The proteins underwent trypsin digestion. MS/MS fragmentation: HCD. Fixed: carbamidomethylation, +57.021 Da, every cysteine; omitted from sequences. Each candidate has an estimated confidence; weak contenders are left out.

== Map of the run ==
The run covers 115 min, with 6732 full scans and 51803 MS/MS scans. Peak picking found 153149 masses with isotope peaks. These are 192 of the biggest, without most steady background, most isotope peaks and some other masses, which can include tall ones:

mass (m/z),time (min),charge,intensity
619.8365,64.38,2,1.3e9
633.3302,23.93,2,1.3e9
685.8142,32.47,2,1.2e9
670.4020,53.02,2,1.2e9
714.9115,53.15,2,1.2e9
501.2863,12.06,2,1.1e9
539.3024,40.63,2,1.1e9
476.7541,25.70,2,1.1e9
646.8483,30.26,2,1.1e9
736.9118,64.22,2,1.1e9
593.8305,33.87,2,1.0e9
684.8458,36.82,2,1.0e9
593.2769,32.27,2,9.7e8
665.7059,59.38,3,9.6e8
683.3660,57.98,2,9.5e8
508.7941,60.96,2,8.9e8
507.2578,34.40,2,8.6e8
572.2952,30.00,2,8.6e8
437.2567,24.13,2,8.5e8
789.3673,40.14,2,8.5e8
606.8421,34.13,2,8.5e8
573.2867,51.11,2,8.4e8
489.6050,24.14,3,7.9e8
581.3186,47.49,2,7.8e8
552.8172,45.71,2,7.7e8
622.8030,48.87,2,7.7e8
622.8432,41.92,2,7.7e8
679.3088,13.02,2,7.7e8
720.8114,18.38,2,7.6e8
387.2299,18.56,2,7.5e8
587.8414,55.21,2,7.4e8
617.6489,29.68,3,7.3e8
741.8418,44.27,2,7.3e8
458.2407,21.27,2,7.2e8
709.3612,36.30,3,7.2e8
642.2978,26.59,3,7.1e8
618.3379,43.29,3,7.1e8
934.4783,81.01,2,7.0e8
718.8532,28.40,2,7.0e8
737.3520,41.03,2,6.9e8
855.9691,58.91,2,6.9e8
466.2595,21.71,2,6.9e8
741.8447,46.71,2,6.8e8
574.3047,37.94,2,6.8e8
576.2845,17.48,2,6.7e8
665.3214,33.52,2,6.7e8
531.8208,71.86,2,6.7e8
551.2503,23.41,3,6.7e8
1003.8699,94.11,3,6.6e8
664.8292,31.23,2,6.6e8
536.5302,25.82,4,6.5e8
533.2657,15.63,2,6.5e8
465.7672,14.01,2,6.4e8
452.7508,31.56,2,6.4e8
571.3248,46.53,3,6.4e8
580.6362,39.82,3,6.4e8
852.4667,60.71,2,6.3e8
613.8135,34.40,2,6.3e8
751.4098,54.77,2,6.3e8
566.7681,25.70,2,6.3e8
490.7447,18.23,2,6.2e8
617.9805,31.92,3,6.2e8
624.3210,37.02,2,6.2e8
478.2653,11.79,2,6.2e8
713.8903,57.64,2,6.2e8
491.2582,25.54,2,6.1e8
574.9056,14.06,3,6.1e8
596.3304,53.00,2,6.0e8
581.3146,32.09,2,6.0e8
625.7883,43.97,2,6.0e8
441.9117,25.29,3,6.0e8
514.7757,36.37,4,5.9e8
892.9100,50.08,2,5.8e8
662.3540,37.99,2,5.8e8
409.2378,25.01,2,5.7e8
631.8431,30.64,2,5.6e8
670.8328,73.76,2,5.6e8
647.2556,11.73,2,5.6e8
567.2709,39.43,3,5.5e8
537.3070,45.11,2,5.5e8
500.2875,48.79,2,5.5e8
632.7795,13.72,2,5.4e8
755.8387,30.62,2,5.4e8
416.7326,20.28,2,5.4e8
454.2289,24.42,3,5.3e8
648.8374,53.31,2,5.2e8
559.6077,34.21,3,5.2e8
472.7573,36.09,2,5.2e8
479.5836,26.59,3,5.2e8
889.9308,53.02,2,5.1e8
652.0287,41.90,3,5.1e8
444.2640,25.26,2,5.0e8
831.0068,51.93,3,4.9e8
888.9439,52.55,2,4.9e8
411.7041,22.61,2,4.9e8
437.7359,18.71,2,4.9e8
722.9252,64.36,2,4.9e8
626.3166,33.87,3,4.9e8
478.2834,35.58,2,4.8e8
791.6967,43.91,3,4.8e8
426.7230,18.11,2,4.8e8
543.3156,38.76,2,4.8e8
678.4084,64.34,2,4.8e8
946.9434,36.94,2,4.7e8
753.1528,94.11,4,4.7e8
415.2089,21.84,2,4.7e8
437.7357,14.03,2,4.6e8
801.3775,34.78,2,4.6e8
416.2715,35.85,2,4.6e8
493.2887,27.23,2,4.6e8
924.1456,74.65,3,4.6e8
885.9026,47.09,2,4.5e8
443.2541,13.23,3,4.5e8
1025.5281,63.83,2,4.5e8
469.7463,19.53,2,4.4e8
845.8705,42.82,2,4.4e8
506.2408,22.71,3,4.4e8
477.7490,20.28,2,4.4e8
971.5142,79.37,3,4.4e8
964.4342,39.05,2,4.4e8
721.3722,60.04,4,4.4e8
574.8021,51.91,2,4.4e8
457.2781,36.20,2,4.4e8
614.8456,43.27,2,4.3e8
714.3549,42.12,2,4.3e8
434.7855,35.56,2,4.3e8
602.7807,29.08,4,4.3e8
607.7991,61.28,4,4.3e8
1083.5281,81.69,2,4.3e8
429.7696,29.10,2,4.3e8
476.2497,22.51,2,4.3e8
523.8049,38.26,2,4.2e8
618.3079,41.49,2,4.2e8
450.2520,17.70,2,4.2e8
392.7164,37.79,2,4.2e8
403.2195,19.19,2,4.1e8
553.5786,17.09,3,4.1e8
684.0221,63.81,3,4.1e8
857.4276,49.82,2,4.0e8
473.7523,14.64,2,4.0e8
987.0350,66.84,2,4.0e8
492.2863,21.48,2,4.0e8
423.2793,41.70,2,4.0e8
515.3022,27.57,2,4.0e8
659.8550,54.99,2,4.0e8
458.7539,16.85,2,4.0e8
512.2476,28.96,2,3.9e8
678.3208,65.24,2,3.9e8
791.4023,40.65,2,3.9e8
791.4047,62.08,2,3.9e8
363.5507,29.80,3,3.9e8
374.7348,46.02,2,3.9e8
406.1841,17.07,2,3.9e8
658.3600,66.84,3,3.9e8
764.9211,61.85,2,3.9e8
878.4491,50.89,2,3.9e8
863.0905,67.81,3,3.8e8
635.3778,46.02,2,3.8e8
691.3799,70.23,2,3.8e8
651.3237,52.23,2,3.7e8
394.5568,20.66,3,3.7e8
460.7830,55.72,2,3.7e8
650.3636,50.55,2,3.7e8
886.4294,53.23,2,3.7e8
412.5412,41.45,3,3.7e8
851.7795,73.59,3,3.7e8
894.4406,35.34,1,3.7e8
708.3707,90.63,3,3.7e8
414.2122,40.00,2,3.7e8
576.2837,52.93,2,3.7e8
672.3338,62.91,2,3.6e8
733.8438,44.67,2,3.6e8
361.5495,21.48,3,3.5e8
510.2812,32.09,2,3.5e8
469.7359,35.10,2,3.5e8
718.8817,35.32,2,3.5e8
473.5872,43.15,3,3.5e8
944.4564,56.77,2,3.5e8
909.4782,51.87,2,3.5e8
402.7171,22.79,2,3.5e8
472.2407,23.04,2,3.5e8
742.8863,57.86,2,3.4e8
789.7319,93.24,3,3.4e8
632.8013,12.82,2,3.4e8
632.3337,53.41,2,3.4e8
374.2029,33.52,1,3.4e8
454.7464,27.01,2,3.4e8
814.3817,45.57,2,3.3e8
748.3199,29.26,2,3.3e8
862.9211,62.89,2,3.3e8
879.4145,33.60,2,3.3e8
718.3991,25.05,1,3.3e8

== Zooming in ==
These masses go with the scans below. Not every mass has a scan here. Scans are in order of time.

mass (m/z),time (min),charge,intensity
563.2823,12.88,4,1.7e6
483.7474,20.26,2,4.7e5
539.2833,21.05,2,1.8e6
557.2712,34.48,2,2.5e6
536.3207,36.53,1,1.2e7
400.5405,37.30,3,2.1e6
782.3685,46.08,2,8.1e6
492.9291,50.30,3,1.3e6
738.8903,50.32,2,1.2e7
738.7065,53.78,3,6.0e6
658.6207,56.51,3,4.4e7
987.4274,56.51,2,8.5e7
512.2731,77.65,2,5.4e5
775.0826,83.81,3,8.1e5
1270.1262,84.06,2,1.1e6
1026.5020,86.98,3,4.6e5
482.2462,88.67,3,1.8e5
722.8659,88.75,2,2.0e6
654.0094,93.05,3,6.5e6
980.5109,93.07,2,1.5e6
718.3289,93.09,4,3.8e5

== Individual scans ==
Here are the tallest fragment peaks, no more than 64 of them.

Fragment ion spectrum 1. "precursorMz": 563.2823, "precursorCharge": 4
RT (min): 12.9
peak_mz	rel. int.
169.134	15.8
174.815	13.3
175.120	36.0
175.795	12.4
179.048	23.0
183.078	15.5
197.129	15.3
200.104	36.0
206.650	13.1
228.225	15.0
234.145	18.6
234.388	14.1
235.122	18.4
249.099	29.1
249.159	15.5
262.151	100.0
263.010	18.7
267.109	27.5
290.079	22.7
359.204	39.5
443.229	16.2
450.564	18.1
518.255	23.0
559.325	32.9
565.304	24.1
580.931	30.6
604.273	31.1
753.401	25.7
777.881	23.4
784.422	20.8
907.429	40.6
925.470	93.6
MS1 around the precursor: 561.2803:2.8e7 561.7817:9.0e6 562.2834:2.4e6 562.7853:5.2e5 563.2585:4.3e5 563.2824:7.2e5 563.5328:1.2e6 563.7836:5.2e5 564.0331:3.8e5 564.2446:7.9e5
Possible sequences: no peptide assigned

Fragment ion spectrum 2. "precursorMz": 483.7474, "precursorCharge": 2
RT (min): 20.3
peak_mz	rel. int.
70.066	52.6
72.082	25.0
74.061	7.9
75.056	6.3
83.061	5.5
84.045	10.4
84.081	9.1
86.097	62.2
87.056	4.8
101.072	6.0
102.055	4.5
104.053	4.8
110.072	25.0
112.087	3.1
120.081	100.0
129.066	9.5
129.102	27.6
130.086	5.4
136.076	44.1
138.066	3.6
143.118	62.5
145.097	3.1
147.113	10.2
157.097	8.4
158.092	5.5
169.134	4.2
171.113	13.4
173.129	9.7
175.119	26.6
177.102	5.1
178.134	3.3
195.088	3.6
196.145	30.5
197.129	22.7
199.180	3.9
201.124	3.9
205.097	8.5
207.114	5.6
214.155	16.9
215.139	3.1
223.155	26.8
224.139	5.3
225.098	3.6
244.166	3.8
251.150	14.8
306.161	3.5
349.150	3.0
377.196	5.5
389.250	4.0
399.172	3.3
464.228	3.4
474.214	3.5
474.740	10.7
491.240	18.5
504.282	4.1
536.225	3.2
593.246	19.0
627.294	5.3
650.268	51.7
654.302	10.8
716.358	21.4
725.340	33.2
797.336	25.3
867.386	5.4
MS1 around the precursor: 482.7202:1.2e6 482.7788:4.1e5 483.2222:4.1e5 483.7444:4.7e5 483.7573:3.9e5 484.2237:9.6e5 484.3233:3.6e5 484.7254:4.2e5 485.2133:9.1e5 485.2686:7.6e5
Possible sequences:
- QIAYNAMR 99%
Fragment annotation:
86.097	imm L/I
136.076	imm Y
725.340	y6
175.119	y1
491.240	y4
214.155	a2
654.302	y5
474.740	precursor-H2O(2+)
84.045	imm Q-NH3
101.072	a1
158.092	y1-NH3
377.196	y3
224.139	b2-H2O
104.053	imm M
87.056	imm N
306.161	y2
474.214	y4-NH3
112.087	imm R-NH3
349.150	int(AYN)
Probable second peptide in the scan: GIFGGSNCR (2+, m/z 484.22): b2 171.113, y4 536.225, y5 593.246, y6 650.268, y7 797.336

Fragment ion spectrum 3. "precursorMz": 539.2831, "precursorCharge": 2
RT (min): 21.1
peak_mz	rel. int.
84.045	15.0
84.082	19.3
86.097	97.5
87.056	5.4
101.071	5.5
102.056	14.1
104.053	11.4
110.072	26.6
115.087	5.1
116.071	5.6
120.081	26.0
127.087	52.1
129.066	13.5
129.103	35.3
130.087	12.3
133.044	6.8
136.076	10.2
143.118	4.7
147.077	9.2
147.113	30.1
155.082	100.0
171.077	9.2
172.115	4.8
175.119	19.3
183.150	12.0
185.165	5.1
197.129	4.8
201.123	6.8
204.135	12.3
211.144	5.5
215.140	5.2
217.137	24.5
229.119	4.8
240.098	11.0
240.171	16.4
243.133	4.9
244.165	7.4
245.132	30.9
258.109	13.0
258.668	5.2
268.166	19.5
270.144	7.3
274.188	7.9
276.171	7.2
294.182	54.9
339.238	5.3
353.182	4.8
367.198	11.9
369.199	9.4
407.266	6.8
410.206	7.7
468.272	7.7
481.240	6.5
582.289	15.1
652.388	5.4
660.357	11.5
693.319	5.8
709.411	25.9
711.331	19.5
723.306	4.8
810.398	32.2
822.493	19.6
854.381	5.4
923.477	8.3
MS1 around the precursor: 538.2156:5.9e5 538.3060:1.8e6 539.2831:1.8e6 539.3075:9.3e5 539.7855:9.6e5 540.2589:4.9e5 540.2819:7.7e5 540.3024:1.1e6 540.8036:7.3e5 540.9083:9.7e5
Possible sequences:
- GPIVETNYGK 99%
Fragment annotation:
155.082	b2
86.097	imm L/I
127.087	a2
129.103	y1-H2O
810.398	y7
147.113	y1
268.166	b3
711.331	y6
84.082	imm K-NH3
240.171	a3
582.289	y5
84.045	imm E-H2O
102.056	imm E
204.135	y2
130.087	y1-NH3
183.150	int(PI-CO)
367.198	y3
136.076	imm Y
923.477	y8
201.123	int(VE-CO)
481.240	y4
693.319	y6-H2O
211.144	int(PI)
87.056	imm N
229.119	int(VE)

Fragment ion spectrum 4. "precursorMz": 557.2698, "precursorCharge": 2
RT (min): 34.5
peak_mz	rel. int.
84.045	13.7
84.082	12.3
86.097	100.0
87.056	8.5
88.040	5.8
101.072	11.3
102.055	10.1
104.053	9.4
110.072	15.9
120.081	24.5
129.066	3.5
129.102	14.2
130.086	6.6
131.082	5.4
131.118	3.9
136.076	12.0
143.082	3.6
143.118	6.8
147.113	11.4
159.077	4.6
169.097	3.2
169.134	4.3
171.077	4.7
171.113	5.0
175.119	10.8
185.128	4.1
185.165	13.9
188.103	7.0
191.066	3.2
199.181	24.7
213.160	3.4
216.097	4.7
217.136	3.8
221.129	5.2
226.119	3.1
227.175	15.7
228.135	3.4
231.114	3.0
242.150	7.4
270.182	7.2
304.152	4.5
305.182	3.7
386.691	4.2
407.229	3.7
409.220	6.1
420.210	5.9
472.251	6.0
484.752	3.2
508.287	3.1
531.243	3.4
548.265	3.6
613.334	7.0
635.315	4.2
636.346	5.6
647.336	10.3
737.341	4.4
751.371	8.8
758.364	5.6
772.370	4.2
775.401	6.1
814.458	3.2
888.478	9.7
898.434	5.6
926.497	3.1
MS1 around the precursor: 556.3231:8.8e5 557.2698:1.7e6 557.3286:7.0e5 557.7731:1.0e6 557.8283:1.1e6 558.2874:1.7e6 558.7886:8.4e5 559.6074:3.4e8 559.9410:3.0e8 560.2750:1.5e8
Possible sequences:
- NTFDQVAYR 90%
Fragment annotation:
120.081	imm F
84.045	imm Q-NH3
136.076	imm Y
101.072	imm Q
175.119	y1
751.371	y6
87.056	a1
188.103	a2
409.220	y3
88.040	imm D
636.346	y5
898.434	y7
216.097	b2
548.265	precursor-H2O(2+)
508.287	y4

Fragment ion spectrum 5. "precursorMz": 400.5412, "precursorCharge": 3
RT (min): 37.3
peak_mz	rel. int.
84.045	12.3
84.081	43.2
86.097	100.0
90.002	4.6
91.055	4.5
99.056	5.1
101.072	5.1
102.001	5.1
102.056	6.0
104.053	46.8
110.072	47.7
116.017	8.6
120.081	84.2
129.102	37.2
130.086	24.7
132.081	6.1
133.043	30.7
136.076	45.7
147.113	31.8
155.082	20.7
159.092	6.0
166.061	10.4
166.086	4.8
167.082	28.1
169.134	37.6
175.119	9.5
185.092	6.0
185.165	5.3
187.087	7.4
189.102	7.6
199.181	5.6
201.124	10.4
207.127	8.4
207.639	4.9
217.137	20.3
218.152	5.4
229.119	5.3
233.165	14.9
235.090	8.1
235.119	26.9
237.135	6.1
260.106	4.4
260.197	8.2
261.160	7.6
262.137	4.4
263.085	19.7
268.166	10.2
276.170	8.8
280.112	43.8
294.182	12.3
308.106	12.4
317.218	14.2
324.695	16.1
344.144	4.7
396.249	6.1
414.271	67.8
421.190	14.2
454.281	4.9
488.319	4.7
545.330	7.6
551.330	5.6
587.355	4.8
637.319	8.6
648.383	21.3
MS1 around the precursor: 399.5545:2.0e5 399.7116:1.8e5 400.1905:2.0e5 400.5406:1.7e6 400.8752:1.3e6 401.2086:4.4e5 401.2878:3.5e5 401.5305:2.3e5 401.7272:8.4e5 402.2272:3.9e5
Possible sequences:
- CFLMPHPGLK 99%
Fragment annotation:
86.097	imm L/I
120.081	imm F
414.271	y4
110.072	imm H
104.053	imm M
280.112	a2
84.081	imm K-NH3
129.102	y1-H2O
147.113	y1
133.043	a1
235.119	int(PH)
130.086	y1-NH3
648.383	y6
155.082	int(PG)
324.695	y6(2+)
233.165	int(FL-CO)
317.218	y3
421.190	b3
308.106	b2
268.166	int(PGL)
276.170	y5(2+)
260.197	y2
261.160	int(FL)
551.330	y5
207.639	y4(2+)

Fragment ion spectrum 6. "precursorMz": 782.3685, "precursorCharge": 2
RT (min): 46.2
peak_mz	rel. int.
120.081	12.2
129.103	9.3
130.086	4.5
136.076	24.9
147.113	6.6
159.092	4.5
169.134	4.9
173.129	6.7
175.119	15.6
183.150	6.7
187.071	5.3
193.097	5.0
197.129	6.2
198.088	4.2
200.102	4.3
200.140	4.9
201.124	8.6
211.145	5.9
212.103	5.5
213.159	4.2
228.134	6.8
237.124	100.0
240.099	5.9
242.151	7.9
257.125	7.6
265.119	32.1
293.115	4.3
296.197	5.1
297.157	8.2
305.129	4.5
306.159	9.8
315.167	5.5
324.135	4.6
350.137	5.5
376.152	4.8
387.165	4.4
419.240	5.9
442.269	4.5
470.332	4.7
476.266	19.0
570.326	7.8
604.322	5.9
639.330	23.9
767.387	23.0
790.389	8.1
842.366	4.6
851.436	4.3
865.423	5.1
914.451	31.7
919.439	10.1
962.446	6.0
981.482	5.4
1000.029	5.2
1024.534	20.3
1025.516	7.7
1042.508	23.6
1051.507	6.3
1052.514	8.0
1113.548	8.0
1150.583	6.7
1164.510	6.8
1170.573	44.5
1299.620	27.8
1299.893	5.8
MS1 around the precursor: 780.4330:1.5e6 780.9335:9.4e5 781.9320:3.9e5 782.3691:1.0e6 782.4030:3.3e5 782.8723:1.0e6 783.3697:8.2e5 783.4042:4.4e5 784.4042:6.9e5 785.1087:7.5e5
Possible sequences:
- TYEGAQFQYGIMR 99%
Fragment annotation:
237.124	a2
1170.573	y10
265.119	b2
914.451	y7
1299.620	y11
136.076	imm Y
639.330	y5
1042.508	y8
767.387	y6
476.266	y4
175.119	y1
120.081	imm F
306.159	y2
1113.548	y9
257.125	int(GAQ)
419.240	y3
350.137	int(YEG)
187.071	int(EG)
376.152	b3-H2O
200.102	int(AQ)
293.115	int(YE)

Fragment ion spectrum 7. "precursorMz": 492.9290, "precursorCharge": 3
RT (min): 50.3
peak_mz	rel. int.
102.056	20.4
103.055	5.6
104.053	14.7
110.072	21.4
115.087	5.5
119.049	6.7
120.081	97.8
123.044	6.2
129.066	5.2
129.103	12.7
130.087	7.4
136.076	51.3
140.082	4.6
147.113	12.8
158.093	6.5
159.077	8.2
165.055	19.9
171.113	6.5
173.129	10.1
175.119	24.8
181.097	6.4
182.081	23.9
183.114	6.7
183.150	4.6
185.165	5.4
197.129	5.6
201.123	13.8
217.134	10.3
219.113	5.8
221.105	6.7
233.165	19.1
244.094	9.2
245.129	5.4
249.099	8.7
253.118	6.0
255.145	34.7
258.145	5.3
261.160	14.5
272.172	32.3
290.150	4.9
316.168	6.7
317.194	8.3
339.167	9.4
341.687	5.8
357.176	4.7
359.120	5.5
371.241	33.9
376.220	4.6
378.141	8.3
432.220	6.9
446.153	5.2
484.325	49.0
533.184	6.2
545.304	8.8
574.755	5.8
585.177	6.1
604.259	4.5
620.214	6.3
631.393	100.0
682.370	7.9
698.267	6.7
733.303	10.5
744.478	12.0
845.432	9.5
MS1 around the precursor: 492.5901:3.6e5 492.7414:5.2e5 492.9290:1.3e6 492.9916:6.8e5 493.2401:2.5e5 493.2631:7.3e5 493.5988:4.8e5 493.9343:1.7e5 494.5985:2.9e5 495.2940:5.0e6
Possible sequences:
- ISSSDNEIFLVPR 99%
Fragment annotation:
631.393	y5
120.081	imm F
484.325	y4
255.145	y2-NH3
371.241	y3
272.172	y2
175.119	y1
102.056	imm E
233.165	int(IF-CO)
261.160	int(IF)
201.123	b2
744.478	y6
733.303	b7
173.129	a2
244.094	int(NE)
183.114	b2-H2O
158.093	y1-NH3
197.129	int(VP)
359.120	int(DNE)
446.153	int(SDNE)
357.176	b4-H2O
604.259	b6

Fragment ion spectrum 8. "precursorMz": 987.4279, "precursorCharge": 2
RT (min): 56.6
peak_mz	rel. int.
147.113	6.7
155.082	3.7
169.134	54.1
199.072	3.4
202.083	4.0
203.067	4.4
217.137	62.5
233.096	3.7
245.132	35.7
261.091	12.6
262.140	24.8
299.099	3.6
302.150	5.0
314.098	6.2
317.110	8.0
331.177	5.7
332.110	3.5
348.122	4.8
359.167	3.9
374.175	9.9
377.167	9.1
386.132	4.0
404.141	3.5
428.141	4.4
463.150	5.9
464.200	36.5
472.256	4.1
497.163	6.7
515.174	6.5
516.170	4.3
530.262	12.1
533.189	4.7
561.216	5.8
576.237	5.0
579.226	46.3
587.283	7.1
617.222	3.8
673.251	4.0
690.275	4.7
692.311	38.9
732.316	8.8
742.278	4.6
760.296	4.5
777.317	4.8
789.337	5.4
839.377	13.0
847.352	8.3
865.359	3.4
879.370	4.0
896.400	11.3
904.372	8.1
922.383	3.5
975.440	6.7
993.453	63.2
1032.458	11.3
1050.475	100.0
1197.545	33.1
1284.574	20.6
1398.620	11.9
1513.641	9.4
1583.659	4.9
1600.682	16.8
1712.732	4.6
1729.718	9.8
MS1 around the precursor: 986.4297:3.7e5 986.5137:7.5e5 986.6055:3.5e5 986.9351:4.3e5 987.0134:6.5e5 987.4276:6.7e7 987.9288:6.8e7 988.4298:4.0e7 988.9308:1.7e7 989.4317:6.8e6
Possible sequences:
- LMESDNSFGPGFLDSDDK 99%
Fragment annotation:
1050.475	y10
993.453	y9
217.137	a2
579.226	y5
692.311	y6
464.200	y4
245.132	b2
1197.545	y11
262.140	y2
1284.574	y12
1600.682	y15
839.377	y7
261.091	int(ME)
530.262	int(PGFLD)
1398.620	y13
1032.458	y10-H2O
896.400	y8
374.175	b3
1729.718	y16
1513.641	y14
377.167	y3
317.110	int(SDN)
975.440	y9-H2O
147.113	y1
314.098	int(ESD-H2O)
463.150	int(MESD)
561.216	y5-H2O
302.150	int(FGP)
576.237	b5
1583.659	y15-NH3
348.122	int(MES)
777.317	b7
690.275	b6
203.067	int(SD)
673.251	b6-NH3
879.370	y8-NH3
202.083	int(NS)
233.096	int(ME-CO)
155.082	int(GP)
299.099	int(SDN-H2O)
332.110	int(ESD)
404.141	int(SDNS)
865.359	y16(2+)

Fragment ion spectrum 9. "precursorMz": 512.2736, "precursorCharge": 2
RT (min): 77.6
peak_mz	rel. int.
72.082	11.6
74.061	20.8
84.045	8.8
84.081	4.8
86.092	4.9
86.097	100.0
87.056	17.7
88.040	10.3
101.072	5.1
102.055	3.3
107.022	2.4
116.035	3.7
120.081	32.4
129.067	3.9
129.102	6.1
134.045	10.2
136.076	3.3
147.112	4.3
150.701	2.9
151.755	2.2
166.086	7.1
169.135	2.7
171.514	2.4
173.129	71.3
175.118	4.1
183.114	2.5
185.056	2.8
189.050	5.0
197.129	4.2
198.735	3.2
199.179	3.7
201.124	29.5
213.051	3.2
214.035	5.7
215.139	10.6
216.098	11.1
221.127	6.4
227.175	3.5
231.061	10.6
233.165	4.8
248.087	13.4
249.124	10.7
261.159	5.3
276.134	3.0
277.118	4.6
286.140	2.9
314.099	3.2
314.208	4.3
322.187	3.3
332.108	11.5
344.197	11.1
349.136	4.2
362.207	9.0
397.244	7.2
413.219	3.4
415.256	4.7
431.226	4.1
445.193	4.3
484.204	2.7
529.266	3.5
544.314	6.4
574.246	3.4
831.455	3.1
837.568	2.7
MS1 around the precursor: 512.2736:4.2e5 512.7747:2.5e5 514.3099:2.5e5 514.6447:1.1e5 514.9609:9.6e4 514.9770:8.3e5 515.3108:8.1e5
Possible sequences:
- SLLTFLTND 99%
Fragment annotation:
86.097	imm L/I
173.129	a2
120.081	imm F
201.124	b2
74.061	imm T
87.056	imm N
248.087	y2
332.108	y3-NH3
344.197	int(LTF-H2O)
216.098	int(TN)
249.124	int(TF)
231.061	y2-NH3
215.139	int(LT)
88.040	imm D
134.045	y1
362.207	int(LTF)
397.244	b4-H2O
221.127	int(TF-CO)
544.314	b5-H2O
261.159	int(FL)
233.165	int(FL-CO)
415.256	b4
445.193	y4-NH3
314.208	b3
197.129	int(LT-H2O)
349.136	y3
199.179	int(LL-CO)
116.035	y1-H2O
227.175	int(LL)
183.114	b2-H2O

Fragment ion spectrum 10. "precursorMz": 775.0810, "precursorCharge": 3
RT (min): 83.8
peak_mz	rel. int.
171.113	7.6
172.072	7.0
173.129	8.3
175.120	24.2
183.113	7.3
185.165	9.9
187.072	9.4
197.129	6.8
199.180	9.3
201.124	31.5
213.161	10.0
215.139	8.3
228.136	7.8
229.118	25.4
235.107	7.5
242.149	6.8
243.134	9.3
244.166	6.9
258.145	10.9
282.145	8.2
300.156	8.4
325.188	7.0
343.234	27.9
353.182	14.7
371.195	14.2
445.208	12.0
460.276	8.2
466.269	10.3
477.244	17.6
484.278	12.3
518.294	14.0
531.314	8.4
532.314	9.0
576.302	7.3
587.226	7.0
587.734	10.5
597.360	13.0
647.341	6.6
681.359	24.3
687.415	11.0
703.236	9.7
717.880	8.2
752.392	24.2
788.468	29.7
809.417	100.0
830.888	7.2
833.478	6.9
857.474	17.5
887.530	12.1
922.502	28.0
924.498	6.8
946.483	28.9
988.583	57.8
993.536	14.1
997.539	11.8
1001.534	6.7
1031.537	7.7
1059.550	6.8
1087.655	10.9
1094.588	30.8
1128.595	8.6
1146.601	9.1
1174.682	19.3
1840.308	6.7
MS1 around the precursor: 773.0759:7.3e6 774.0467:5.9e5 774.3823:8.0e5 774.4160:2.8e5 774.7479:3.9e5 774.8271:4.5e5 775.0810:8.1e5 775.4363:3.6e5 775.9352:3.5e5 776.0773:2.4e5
Possible sequences:
- EGLALINGTQMVTALGAYTLER at M+2 98%
Fragment annotation:
809.417	y7
201.124	int(VT)
1094.588	y10
922.502	y8
681.359	y5
175.120	y1
752.392	y6
353.182	b4-H2O
371.195	b4
993.536	y9
518.294	y4
597.360	b6
484.278	b5
997.539	b10
466.269	b5-H2O
187.072	b2
243.134	int(LE)
300.156	b3
215.139	int(TL)
173.129	int(VT-CO)
717.880	y13-H2O(2+)
282.145	b3-H2O
228.136	int(IN)
171.113	int(GL)
235.107	int(AY)
183.113	int(VT-H2O)
172.072	int(NG)
197.129	int(TL-H2O)
242.149	int(GLA)

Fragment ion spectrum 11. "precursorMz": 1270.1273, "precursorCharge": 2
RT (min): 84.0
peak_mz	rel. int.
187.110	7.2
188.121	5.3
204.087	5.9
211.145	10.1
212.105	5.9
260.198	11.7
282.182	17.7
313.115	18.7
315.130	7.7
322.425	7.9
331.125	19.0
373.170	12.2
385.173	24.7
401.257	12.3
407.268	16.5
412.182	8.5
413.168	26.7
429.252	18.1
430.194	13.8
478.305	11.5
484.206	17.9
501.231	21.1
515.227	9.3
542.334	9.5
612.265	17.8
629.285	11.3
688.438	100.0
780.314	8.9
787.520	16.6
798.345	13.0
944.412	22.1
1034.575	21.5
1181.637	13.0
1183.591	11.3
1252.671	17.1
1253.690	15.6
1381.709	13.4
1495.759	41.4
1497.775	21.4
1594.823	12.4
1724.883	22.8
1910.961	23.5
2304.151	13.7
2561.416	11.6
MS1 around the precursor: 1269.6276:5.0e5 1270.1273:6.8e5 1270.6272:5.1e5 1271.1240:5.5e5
Possible sequences: no confident match

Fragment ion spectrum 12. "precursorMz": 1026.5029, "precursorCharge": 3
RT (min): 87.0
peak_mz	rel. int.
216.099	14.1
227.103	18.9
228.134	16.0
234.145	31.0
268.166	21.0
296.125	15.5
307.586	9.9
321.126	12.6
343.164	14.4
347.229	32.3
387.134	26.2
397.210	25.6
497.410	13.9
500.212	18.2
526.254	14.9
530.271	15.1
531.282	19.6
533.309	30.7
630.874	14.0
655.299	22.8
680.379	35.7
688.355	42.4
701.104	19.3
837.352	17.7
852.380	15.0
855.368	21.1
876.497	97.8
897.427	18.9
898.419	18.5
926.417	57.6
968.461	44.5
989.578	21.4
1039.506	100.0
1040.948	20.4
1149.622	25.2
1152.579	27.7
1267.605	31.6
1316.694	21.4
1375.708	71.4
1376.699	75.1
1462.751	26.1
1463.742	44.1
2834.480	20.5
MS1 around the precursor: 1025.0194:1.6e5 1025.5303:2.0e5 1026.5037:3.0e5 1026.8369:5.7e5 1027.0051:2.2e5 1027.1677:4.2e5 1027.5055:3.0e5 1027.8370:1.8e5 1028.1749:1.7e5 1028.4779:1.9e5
Possible sequences:
- IPGLEEEEAALDGYQSPECLPVFWISK 99%
Fragment annotation:
1039.506	b10
876.497	y7
1375.708	y11
968.461	b9
1463.742	y12 13C
688.355	y11(2+)
680.379	y5
347.229	y3
1267.605	b12
234.145	y2
533.309	y4
1152.579	b11
387.134	int(PEC)
1462.751	y12
397.210	int(PGLE)
1149.622	y9
655.299	int(PGLEEE)
989.578	y8
268.166	b3
227.103	int(PE)
897.427	b8
526.254	int(PGLEE)
216.099	int(QS)

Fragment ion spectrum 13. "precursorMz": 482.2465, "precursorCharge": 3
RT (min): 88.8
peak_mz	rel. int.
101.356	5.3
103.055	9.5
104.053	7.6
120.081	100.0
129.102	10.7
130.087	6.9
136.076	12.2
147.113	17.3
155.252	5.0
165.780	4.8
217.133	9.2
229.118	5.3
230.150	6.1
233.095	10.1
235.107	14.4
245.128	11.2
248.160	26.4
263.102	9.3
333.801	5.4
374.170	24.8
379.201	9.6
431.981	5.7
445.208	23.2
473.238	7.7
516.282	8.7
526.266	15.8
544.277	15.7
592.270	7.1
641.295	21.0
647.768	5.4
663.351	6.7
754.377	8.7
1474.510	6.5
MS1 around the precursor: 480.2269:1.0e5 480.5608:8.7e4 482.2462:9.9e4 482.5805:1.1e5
Possible sequences:
- VPFEAFLDFMTK 99%
Fragment annotation:
120.081	imm F
248.160	y2
374.170	int(PFE)
445.208	int(PFEA)
641.295	y5
147.113	y1
526.266	y4
544.277	b5
235.107	int(DF-CO)
245.128	int(PF)
129.102	y1-H2O
233.095	int(MT)
379.201	y3
263.102	int(DF)
217.133	int(PF-CO)
516.282	a5
754.377	y6
473.238	b4
104.053	imm M
130.087	y1-NH3
230.150	y2-H2O
229.118	int(LD)

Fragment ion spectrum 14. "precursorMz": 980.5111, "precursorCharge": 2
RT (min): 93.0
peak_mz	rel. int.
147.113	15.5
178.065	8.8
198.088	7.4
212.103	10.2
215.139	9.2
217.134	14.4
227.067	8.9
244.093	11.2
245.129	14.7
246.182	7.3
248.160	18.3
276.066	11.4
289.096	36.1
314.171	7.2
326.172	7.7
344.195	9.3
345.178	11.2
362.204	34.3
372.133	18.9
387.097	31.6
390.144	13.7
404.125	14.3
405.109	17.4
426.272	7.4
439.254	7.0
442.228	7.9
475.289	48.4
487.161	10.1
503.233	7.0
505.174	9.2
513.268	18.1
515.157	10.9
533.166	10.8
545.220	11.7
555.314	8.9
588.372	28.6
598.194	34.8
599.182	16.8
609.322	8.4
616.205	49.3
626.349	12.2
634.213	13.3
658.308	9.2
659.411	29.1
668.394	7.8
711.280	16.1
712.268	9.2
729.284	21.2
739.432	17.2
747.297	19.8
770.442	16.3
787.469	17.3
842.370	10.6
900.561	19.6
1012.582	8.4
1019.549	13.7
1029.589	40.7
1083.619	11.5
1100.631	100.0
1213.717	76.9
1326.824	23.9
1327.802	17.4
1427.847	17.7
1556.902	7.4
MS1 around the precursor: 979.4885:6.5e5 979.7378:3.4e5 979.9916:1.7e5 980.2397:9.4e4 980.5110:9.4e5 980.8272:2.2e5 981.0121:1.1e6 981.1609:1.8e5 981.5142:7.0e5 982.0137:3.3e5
Possible sequences:
- EDCQTLIAELQALLNTK 99%
Fragment annotation:
1100.631	y10
1213.717	y11
616.205	b5-H2O
475.289	y4
1029.589	y9
289.096	int(CQ)
362.204	y3
387.097	b3-H2O
659.411	y6
588.372	y5
729.284	b6-H2O
747.297	b6
900.561	y8
372.133	int(CQT-H2O)
248.160	y2
1427.847	y13
405.109	b3
787.469	y7
770.442	y7-NH3
147.113	y1
404.125	int(DCQ)
390.144	int(CQT)
634.213	b5
276.066	int(DC)
345.178	y3-NH3
515.157	b4-H2O
533.166	b4
842.370	b7-H2O
344.195	y3-H2O
215.139	int(TL)
505.174	a4
227.067	b2-H2O
442.228	int(AELQ)
426.272	int(LQAL)
314.171	int(IAE)

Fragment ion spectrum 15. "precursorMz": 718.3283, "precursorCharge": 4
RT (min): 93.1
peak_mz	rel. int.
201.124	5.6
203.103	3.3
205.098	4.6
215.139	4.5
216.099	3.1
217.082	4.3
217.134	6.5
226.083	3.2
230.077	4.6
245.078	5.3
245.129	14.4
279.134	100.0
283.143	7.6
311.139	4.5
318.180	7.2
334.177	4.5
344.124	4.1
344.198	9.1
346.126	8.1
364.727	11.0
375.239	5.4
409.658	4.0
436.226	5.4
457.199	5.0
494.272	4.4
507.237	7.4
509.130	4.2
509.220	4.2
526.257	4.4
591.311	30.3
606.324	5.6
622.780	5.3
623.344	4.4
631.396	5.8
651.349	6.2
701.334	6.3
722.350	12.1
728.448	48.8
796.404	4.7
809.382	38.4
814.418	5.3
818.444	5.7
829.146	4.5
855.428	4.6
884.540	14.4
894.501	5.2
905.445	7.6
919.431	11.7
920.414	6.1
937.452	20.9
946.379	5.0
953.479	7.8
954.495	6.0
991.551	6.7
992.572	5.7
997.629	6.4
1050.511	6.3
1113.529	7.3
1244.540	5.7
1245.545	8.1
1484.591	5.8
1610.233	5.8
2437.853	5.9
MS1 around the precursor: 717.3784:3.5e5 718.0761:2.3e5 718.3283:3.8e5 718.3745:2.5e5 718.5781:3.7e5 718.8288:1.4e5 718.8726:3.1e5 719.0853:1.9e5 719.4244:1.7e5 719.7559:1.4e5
Possible sequences:
- NDNLIHFVCMTTEDEIQSMSESLR at M+1 99%
Fragment annotation:
809.382	y7
591.311	y5
937.452	y8
722.350	y6
919.431	y8-H2O
1245.545	b10 13C
346.126	int(TED)
953.479	b8
1113.529	b9
1050.511	y9
920.414	y8-NH3
1244.540	b10
375.239	y3
622.780	b10(2+)
457.199	b4
230.077	b2
344.124	b3

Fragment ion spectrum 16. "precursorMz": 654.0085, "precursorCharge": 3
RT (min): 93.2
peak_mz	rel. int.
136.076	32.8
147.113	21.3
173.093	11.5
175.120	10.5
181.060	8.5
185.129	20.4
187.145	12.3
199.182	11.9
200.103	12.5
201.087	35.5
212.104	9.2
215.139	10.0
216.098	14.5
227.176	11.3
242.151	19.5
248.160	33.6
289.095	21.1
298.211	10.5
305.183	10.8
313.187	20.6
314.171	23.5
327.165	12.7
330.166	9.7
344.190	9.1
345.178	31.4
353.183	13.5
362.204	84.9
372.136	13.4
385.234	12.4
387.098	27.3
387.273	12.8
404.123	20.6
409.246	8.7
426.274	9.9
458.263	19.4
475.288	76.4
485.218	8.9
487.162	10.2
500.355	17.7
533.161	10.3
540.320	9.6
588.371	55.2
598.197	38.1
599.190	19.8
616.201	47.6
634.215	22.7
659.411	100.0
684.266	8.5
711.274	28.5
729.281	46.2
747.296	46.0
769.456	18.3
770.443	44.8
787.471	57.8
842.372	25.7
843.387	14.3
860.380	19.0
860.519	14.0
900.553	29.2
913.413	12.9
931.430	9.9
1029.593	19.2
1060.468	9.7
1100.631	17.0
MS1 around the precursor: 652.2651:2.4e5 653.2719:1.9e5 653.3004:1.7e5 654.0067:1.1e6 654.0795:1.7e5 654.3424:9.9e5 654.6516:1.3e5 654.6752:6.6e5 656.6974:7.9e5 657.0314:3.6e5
Same neutral mass as scan 14, at another charge and at about the same time. The peaks in common include scan 14's y3, y4, y5, y6, y7, y8, y9 and y10.
Possible sequences:
- EDCQTLIAELQALLNTK 99%
Fragment annotation:
659.411	y6
362.204	y3
475.288	y4
787.471	y7
588.371	y5
616.201	b5-H2O
729.281	b6-H2O
747.296	b6
770.443	y7-NH3
201.087	int(AE)
248.160	y2
345.178	y3-NH3
900.553	y8
387.098	b3-H2O
842.372	b7-H2O
314.171	int(IAE)
634.215	b5
147.113	y1
289.095	int(CQ)
313.187	int(LQA)
404.123	int(DCQ)
185.129	int(IA)
242.151	int(LQ)
458.263	y4-NH3
1029.593	y9
860.380	b7
769.456	y7-H2O
1100.631	y10
216.098	int(NT)
913.413	b8-H2O
200.103	int(QA)
385.234	y7-H2O(2+)
187.145	int(TL-CO)
199.182	int(LI-CO)
173.093	y3-NH3(2+)
227.176	int(LI)
298.211	int(LIA)
533.161	b4
215.139	int(TL)
931.430	b8
426.274	int(LQAL)
1060.468	b9
344.190	y3-H2O

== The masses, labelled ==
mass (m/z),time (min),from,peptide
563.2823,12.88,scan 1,unknown
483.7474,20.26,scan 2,QIAYNAMR
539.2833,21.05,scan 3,GPIVETNYGK
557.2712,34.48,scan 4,NTFDQVAYR
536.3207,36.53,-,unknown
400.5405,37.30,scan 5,CFLMPHPGLK
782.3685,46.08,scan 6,TYEGAQFQYGIMR
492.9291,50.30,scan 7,ISSSDNEIFLVPR
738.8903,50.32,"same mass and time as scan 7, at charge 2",ISSSDNEIFLVPR
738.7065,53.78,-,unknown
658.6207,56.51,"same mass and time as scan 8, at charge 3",LMESDNSFGPGFLDSDDK
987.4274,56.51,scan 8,LMESDNSFGPGFLDSDDK
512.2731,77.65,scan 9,SLLTFLTND
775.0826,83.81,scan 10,EGLALINGTQMVTALGAYTLER at M+2
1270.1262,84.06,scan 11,unknown
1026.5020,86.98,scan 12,IPGLEEEEAALDGYQSPECLPVFWISK
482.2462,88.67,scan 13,VPFEAFLDFMTK
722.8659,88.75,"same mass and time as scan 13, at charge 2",VPFEAFLDFMTK
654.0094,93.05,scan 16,EDCQTLIAELQALLNTK
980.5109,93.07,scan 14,EDCQTLIAELQALLNTK
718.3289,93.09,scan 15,NDNLIHFVCMTTEDEIQSMSESLR at M+1